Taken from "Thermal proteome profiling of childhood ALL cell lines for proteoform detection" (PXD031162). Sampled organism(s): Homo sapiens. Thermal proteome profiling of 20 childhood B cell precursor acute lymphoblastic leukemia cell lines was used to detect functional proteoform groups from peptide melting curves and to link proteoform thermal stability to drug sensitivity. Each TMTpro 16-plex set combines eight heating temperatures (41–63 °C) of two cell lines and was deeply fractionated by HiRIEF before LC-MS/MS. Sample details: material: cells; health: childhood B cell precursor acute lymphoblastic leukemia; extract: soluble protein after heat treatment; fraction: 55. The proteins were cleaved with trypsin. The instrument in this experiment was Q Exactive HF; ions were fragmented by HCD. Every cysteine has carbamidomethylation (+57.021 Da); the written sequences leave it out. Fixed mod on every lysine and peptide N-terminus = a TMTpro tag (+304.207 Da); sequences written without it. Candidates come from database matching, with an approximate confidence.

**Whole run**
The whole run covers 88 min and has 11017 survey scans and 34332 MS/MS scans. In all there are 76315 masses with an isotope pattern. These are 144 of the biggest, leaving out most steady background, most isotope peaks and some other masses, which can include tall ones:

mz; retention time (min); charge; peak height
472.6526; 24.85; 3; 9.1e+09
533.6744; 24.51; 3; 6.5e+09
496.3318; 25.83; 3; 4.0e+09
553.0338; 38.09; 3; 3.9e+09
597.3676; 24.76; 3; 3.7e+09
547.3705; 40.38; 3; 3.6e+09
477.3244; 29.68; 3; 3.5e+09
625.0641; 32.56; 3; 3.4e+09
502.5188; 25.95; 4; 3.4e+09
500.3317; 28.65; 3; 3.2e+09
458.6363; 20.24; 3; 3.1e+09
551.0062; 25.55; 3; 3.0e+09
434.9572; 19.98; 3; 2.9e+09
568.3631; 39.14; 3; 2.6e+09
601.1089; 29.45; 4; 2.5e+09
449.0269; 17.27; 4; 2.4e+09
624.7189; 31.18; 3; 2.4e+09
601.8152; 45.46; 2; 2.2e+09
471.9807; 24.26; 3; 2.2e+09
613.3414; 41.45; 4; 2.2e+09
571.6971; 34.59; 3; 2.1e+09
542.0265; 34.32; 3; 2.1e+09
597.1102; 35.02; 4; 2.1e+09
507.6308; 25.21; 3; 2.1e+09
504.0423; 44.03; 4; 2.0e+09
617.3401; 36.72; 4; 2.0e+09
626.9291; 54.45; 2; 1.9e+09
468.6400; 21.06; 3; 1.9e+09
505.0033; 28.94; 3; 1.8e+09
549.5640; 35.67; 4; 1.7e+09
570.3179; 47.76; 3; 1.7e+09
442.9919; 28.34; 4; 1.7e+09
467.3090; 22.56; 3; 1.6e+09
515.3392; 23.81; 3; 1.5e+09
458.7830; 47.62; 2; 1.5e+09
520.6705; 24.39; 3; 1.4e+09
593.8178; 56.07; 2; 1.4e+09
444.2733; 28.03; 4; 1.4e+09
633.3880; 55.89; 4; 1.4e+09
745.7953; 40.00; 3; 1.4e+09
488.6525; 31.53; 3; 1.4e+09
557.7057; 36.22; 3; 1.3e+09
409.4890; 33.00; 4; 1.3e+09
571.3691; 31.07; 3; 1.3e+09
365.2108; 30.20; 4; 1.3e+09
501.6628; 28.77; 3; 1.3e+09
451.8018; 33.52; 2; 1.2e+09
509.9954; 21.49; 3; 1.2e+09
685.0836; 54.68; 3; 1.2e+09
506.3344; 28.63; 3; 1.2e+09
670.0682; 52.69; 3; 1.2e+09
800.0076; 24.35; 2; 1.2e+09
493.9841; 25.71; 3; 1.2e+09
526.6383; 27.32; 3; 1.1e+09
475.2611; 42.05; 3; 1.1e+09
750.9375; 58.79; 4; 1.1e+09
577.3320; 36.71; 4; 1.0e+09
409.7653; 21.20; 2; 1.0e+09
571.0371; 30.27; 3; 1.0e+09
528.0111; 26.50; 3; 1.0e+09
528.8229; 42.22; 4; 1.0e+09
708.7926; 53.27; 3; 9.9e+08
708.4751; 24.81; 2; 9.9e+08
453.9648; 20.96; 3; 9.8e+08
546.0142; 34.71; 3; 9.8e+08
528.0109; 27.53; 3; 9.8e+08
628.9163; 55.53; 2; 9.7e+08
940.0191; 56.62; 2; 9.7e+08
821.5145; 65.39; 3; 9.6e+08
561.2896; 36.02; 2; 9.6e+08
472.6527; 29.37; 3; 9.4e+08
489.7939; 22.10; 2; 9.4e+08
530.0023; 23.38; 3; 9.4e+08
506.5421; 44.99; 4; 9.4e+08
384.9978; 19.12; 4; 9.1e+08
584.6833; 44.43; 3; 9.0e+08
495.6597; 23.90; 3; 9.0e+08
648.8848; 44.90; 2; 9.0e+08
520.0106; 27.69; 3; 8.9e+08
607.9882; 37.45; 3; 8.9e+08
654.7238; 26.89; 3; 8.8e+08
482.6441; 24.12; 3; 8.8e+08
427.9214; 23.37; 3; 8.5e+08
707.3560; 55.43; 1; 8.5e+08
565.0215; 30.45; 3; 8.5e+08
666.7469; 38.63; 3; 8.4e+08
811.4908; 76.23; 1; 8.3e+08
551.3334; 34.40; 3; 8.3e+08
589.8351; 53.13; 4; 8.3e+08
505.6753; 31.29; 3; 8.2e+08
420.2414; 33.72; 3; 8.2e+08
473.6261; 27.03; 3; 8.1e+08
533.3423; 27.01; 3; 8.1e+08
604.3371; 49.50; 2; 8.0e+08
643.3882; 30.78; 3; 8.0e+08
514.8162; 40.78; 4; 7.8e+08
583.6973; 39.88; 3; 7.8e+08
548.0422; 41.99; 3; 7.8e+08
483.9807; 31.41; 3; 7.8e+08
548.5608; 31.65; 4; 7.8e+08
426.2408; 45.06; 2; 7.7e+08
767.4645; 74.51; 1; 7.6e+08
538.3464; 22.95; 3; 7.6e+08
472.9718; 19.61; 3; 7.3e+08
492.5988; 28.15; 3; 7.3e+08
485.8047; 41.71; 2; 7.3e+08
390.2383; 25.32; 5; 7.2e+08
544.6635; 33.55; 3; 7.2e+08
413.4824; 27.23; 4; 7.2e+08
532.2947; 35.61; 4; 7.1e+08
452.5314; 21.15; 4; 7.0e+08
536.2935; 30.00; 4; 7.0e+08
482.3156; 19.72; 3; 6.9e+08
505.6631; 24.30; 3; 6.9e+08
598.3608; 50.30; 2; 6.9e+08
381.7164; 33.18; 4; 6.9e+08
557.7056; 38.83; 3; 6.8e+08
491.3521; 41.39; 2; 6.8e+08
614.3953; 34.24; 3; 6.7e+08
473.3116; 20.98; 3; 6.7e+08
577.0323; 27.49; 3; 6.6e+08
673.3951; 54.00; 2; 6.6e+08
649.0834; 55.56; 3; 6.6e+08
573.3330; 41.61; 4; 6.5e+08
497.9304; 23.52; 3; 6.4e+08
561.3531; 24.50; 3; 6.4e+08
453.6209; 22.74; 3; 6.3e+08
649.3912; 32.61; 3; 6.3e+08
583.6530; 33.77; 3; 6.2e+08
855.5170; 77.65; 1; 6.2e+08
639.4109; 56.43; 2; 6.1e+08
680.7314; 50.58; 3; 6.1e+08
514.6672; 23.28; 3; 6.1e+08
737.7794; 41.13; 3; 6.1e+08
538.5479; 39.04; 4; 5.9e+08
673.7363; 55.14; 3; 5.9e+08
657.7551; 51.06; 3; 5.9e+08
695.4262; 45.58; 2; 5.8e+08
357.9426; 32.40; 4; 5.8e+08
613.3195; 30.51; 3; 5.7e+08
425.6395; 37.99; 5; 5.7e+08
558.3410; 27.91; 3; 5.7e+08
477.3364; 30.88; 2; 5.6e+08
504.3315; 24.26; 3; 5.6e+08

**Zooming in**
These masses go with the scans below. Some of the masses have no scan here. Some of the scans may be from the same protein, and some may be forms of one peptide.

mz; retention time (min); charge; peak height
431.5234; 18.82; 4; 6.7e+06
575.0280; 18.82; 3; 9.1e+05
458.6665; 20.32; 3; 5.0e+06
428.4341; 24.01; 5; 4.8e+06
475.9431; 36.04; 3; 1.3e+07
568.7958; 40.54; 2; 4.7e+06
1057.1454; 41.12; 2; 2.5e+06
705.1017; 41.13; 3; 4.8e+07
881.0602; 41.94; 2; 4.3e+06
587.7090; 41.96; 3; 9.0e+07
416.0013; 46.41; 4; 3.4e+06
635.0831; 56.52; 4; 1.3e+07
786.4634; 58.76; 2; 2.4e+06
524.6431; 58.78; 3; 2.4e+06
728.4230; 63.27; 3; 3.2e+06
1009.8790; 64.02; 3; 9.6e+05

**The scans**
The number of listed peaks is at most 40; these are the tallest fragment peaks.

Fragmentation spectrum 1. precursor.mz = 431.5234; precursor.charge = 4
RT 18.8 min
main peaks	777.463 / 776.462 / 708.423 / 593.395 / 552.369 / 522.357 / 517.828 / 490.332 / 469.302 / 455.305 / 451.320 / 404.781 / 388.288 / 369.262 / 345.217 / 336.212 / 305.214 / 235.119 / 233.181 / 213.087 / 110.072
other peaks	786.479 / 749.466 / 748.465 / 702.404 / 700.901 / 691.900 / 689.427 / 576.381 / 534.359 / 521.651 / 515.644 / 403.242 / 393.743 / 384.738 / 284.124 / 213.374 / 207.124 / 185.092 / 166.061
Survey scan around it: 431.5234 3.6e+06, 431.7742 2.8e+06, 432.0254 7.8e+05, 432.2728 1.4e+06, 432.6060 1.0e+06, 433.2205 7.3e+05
Interpreted peaks:
immonium H 110.07
internal PH-28 207.12
internal PH 235.12
tag ion 305.21
y(3)-18^2 336.21
y(3)^2 345.22
b(1)^2 369.26
y(4)-18^2 384.74
y(4)^2 393.74
b(2)^2 404.78
y(1) 451.32
b(3)^2 469.30
b(4)^2 517.83
y(2)-18 534.36
y(2) 552.37
y(3) 689.43
y(4) 786.48
Top hit: KAEPHTK
How sure: very strong, 99%
From: Centrosomal protein of 41 kDa (CEP41, Q9BYV8)

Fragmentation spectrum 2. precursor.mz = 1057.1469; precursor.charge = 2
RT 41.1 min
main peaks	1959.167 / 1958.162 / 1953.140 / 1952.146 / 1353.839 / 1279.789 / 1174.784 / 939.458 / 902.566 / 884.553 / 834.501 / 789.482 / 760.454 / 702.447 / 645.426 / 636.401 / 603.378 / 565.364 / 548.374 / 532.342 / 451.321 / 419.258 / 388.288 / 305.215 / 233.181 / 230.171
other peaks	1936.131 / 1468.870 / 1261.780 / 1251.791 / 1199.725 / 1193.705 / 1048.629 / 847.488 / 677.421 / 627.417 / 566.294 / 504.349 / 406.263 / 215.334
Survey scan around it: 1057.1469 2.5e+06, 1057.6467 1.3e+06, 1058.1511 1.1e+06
Interpreted peaks:
tag ion 305.22
b(1) 419.26
y(1) 451.32
a(2) 504.35
b(2) 532.34
y(2) 565.36
b(3)-18 627.42
y(3) 636.40
b(3) 645.43
y(7)^2 677.42
internal KPTA 702.45
b(4) 760.45
y(5) 834.50
b(5) 847.49
precursor-17^2 1048.63
a(6) 1251.79
b(6)-18 1261.78
b(6) 1279.79
y(7) 1353.84
y(8) 1468.87
Top hit: NILDSKPTANK
How sure: very strong, 99%
From: Coronin-1C (CORO1C, Q9ULV4)

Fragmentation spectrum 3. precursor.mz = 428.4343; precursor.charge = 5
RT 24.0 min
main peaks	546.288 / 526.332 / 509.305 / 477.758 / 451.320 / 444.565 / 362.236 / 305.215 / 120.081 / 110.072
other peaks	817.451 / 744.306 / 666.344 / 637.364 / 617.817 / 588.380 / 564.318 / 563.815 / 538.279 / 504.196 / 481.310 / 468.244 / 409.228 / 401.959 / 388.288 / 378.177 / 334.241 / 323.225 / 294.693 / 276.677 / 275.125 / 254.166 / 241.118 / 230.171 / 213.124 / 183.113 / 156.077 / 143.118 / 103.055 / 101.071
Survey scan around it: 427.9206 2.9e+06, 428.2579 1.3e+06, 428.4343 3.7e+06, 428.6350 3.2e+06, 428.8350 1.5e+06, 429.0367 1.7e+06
Interpreted peaks:
immonium Q 101.07
immonium H 110.07
immonium F 120.08
internal PE(me)-28 213.12
internal PE(me) 241.12
internal HH 275.13
y(2)^2 294.69
tag ion 305.22
a(1) 334.24
b(1) 362.24
internal PE(me)H 378.18
y(4)^2 409.23
y(8)^3 444.57
y(1) 451.32
y(9)^3 468.24
y(5)^2 477.76
a(2) 481.31
internal HHND 504.20
b(2) 509.31
y(6)^2 546.29
y(2) 588.38
y(7)^2 617.82
b(3) 637.36
y(8)^2 666.34
internal PE(me)HHND 744.31
y(4) 817.45
Top hit: GFQVAPE(me)HHNDHK
How sure: strong, 90%
From: Cytoplasmic aconitate hydratase (ACO1, P21399)

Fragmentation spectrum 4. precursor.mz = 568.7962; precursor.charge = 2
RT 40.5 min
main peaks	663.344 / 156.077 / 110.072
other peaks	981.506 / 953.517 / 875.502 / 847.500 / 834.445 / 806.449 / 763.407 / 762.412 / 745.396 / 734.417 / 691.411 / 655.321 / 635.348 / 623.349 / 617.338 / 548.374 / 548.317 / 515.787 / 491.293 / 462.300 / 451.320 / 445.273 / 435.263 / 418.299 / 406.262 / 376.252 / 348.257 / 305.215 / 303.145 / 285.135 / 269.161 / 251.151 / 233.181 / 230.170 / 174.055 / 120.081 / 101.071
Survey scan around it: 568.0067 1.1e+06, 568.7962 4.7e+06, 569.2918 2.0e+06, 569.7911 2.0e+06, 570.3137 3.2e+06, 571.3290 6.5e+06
Interpreted peaks:
immonium Q 101.07
immonium H 110.07
immonium F 120.08
y(1) 156.08
y(2)-18 285.14
y(2) 303.15
tag ion 305.22
b(1) 491.29
b(2) 548.32
b(3)-18 617.34
b(3) 635.35
b(4)-18 745.40
b(4) 763.41
a(5) 806.45
b(5) 834.45
a(6) 953.52
b(6) 981.51
Top hit: WGSQAFH
How sure: very strong, 99%
From: Cytoplasmic aconitate hydratase (ACO1, P21399)

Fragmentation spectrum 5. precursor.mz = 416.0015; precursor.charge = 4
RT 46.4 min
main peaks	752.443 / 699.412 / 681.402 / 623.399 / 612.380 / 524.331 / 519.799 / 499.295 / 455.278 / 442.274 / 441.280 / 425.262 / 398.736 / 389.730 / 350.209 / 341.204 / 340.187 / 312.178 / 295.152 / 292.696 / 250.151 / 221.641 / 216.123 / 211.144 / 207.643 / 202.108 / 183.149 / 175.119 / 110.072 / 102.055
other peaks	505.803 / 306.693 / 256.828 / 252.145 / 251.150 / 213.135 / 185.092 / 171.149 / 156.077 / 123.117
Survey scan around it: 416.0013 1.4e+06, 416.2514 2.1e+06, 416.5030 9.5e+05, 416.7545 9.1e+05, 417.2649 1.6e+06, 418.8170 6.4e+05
Interpreted peaks:
immonium E 102.06
immonium H 110.07
y(1) 175.12
internal PL-28 183.15
internal SP 185.09
internal PL 211.14
y(3)^2 213.14
b(1)^2 221.64
b(2)^2 250.15
internal LH 251.15
y(2)-17 295.15
b(3)^2 306.69
y(2) 312.18
internal PLE 340.19
b(4)-18^2 341.20
b(4)^2 350.21
b(5)-18^2 389.73
b(5)^2 398.74
y(3) 425.26
b(1) 442.27
b(6)^2 455.28
b(2) 499.30
b(7)^2 519.80
y(4) 524.33
b(3) 612.38
y(5) 623.40
b(4)-18 681.40
b(4) 699.41
y(6) 752.44
Top hit: HGLSPLEVVLHR
How sure: very strong, 99%
From: Regulator of G-protein signaling 14 (RGS14, O43566)

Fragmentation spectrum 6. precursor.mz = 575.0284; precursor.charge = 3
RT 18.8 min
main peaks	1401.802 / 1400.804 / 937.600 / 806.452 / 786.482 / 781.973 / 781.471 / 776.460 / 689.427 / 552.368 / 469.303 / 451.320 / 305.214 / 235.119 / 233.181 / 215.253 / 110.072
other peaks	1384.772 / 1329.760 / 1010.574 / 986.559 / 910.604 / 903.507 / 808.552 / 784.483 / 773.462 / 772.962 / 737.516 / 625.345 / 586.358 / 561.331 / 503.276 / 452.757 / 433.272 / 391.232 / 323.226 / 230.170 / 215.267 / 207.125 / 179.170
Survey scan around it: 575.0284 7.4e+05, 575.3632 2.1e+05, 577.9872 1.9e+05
The same neutral mass as scan 1, at another charge and at about the same time. Shared peaks include that scan's b(3)^2, y(1), y(2), y(3) and y(4).
Interpreted peaks:
immonium H 110.07
tag ion 305.21
y(1) 451.32
b(3)^2 469.30
y(2) 552.37
b(5)^2 586.36
y(3) 689.43
b(1) 737.52
y(4) 786.48
b(2) 808.55
b(3) 937.60
y(6) 986.56
Top hit: KAEPHTK
How sure: very strong, 99%
From: Centrosomal protein of 41 kDa (CEP41, Q9BYV8)

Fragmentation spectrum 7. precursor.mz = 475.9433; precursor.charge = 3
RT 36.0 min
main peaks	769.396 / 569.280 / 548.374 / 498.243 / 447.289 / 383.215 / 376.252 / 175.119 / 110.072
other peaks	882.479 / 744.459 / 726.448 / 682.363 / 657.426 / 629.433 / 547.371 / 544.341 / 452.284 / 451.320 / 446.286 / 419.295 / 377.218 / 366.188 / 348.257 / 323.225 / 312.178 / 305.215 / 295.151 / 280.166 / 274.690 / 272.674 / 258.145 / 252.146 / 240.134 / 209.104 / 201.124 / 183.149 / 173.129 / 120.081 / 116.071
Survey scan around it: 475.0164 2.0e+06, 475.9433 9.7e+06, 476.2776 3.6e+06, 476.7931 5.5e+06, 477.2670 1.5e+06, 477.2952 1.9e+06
Interpreted peaks:
immonium H 110.07
internal LS-28 173.13
y(1) 175.12
internal LS 201.12
internal AH 209.10
y(2)-17 295.15
tag ion 305.22
y(2) 312.18
a(1) 348.26
y(3)-17 366.19
b(1) 376.25
y(3) 383.22
a(2) 419.30
b(2) 447.29
y(4) 498.24
b(3) 544.34
y(5) 569.28
a(4) 629.43
b(4) 657.43
y(6) 682.36
b(5)-18 726.45
b(5) 744.46
y(7) 769.40
y(8) 882.48
Top hit: AAPLSLADAHR
How sure: very strong, 99%
From: Nuclear factor of activated T-cells, cytoplasmic 2 (NFATC2, Q13469)

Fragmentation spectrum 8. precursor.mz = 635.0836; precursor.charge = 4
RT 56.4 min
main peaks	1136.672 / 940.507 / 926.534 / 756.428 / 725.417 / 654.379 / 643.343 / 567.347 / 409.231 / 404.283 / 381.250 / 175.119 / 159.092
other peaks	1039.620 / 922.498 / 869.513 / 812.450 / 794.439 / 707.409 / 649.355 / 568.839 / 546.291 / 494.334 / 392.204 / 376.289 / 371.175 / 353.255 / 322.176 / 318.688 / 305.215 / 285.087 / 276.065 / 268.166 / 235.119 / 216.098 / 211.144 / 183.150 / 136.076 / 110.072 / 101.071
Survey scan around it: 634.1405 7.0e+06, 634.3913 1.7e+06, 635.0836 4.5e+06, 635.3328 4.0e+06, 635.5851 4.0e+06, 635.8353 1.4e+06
Interpreted peaks:
immonium Q 101.07
immonium H 110.07
immonium Y 136.08
immonium W 159.09
y(1) 175.12
internal PL-28 183.15
internal PL 211.14
internal SQ 216.10
internal PH 235.12
internal PLG 268.17
internal DC 276.07
tag ion 305.22
y(5)^2 322.18
internal CPL 371.18
a(1) 376.29
internal PLGL 381.25
y(3)-17 392.20
b(1) 404.28
y(3) 409.23
internal PLGLI 494.33
y(4) 546.29
b(2) 567.35
y(10)^2 568.84
y(5) 643.34
b(3) 654.38
b(4)-18 707.41
b(4) 725.42
y(6) 756.43
b(5)-18 794.44
b(5) 812.45
y(7) 869.51
b(6)-18 922.50
y(8) 926.53
b(6) 940.51
y(9) 1039.62
y(10) 1136.67
Top hit: VYSASQWDCPLGLIPHPHR
How sure: very strong, 99%
From: DNA damage-binding protein 2 (DDB2, Q92466)

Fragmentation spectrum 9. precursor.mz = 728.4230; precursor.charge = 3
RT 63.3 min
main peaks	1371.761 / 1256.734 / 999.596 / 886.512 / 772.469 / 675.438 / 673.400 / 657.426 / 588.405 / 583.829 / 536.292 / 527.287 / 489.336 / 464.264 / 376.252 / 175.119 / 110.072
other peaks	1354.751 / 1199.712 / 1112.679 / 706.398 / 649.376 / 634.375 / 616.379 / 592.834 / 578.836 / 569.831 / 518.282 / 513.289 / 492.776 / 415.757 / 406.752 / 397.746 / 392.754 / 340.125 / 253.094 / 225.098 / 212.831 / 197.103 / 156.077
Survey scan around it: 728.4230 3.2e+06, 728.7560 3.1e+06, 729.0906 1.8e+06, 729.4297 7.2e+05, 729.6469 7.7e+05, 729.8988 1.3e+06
Interpreted peaks:
immonium H 110.07
y(1) 175.12
internal SH-28 197.10
internal SH 225.10
internal HN(deam) 253.09
internal SHN(deam) 340.13
b(1) 376.25
b(5)-18^2 397.75
b(5)^2 406.75
b(6)^2 464.26
b(2) 489.34
b(7)^2 492.78
b(8)-18^2 527.29
b(8)^2 536.29
b(9)-18^2 583.83
b(3) 588.41
b(9)^2 592.83
y(5) 616.38
b(10)^2 649.38
b(4)-18 657.43
y(6) 673.40
b(4) 675.44
b(11)^2 706.40
y(7) 772.47
y(8) 886.51
y(9) 999.60
y(10) 1112.68
y(11) 1199.71
y(12) 1256.73
y(13) 1371.76
Top hit: ALVSHN(deam)GSLINVGSLLQR
How sure: very strong, 99%
From: Cell cycle and apoptosis regulator protein 2 (CCAR2, Q8N163)

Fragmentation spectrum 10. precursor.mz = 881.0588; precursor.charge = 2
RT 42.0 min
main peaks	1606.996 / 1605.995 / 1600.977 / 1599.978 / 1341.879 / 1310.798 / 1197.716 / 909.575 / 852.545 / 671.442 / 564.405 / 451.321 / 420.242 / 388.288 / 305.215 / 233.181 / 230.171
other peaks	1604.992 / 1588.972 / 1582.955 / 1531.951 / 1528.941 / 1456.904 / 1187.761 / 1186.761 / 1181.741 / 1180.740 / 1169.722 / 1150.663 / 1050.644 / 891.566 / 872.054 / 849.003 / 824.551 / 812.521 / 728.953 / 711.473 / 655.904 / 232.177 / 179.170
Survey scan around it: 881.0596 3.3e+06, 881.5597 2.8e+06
Interpreted peaks:
tag ion 305.22
b(1) 420.24
y(1) 451.32
y(2) 564.41
b(6)^2 655.90
y(6)^2 671.44
y(3) 711.47
y(4) 812.52
a(2) 824.55
b(2) 852.55
precursor-18^2 872.05
y(5)-18 891.57
y(5) 909.58
b(4) 1050.64
a(5) 1169.72
b(5) 1197.72
b(6) 1310.80
y(6) 1341.88
Top hit: DKPTFIK
How sure: very strong, 99%
From: DNA damage-binding protein 2 (DDB2, Q92466)

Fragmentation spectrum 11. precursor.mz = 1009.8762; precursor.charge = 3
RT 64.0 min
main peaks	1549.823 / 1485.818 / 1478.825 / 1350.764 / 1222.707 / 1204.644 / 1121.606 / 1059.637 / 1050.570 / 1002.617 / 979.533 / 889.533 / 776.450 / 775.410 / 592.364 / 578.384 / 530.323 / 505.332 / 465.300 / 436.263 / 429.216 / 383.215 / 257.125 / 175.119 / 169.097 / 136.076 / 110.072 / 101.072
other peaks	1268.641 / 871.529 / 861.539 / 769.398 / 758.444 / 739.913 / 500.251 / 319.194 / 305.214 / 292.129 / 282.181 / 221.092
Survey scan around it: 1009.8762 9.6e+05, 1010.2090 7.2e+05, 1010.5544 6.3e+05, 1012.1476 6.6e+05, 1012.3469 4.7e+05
Relative to scan 7, the neutral mass is about 1601.80 Da heavier. Shared peaks include scan 7's y(1), y(3) and y(7).
Interpreted peaks:
immonium Q 101.07
immonium H 110.07
immonium Y 136.08
internal PA 169.10
y(1) 175.12
internal GY 221.09
internal QQ 257.13
internal PAL 282.18
internal YQ 292.13
tag ion 305.21
y(3) 383.22
internal PALM(ox) 429.22
internal PALM(ox)A 500.25
b(2) 505.33
b(3) 592.36
b(5)-18 758.44
y(7) 769.40
y(15)^2 775.41
b(5) 776.45
a(6) 861.54
b(6)-18 871.53
b(6) 889.53
y(9) 979.53
b(7) 1002.62
y(10) 1050.57
b(8) 1059.64
y(11) 1121.61
y(12)-64 1204.64
b(9) 1222.71
y(12) 1268.64
b(10) 1350.76
b(11) 1478.83
y(15)-64 1485.82
y(15) 1549.82
Top hit: SLSPSLLGYQQPALM(ox)AAPLSLADAHR
How sure: strong, 90%
From: Nuclear factor of activated T-cells, cytoplasmic 2 (NFATC2, Q13469)

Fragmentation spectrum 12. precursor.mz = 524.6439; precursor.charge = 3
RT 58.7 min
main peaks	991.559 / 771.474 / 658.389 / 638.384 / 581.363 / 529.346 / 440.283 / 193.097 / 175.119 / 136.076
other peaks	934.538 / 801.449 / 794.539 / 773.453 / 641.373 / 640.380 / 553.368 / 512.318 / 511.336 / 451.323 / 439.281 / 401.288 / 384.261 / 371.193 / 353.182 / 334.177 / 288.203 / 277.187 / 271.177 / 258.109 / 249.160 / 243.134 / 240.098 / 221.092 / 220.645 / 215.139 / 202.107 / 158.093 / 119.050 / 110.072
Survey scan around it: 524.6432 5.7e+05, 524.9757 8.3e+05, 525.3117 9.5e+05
Interpreted peaks:
immonium Y 136.08
y(1)-17 158.09
y(1) 175.12
internal GY-28 193.10
internal LE-28 215.14
internal GY 221.09
internal EQ-18 240.10
internal LE 243.13
internal EQ 258.11
y(2)-17 271.18
y(2) 288.20
internal LGY 334.18
internal LEQ-18 353.18
internal LEQ 371.19
y(3)-17 384.26
y(3) 401.29
a(1) 440.28
y(4)-18 511.34
y(4)-17 512.32
y(4) 529.35
a(2) 553.37
b(2) 581.36
b(3) 638.38
y(5)-18 640.38
y(5) 658.39
y(6) 771.47
a(4) 773.45
b(4) 801.45
y(7) 934.54
y(8) 991.56
Top hit: YLGYLEQLLR
How sure: very strong, 99%
From: Alpha-S1-casein (CSN1S1, P02662, Bos taurus), a common contaminant

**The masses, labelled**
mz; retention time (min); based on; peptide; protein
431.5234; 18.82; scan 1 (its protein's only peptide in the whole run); KAEPHTK; CEP41 (rests on one peptide)
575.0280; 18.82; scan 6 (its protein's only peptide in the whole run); KAEPHTK; CEP41 (rests on one peptide)
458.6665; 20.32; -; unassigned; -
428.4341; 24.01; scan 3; GFQVAPE(me)HHNDHK; ACO1
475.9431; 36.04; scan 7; AAPLSLADAHR; NFATC2
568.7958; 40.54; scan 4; WGSQAFH; ACO1
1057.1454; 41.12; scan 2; NILDSKPTANK; CORO1C
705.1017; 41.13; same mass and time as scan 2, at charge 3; NILDSKPTANK; CORO1C
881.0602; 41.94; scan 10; DKPTFIK; DDB2
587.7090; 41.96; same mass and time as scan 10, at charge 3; DKPTFIK; DDB2
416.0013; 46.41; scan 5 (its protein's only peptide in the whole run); HGLSPLEVVLHR; RGS14 (rests on one peptide)
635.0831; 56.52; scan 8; VYSASQWDCPLGLIPHPHR; DDB2
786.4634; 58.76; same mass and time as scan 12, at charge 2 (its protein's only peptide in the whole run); YLGYLEQLLR; CSN1S1 of Bos taurus, a contaminant (rests on one peptide)
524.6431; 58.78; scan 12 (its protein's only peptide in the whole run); YLGYLEQLLR; CSN1S1 of Bos taurus, a contaminant (rests on one peptide)
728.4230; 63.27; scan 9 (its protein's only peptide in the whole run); ALVSHN(deam)GSLINVGSLLQR; CCAR2 (rests on one peptide)
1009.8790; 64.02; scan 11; SLSPSLLGYQQPALM(ox)AAPLSLADAHR; NFATC2

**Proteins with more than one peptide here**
- Scans 3 and 4: 2 peptides of Cytoplasmic aconitate hydratase (ACO1, P21399). These scans cover residues 159-165 and 401-413 of its 889 residues.
- Scans 7 and 11: 2 peptides of Nuclear factor of activated T-cells, cytoplasmic 2 (NFATC2, Q13469). These scans cover residues 757-782 of its 925 residues.
- Scans 8 and 10: 2 peptides of DNA damage-binding protein 2 (DDB2, Q92466). These scans cover residues 145-151 and 314-332 of its 427 residues.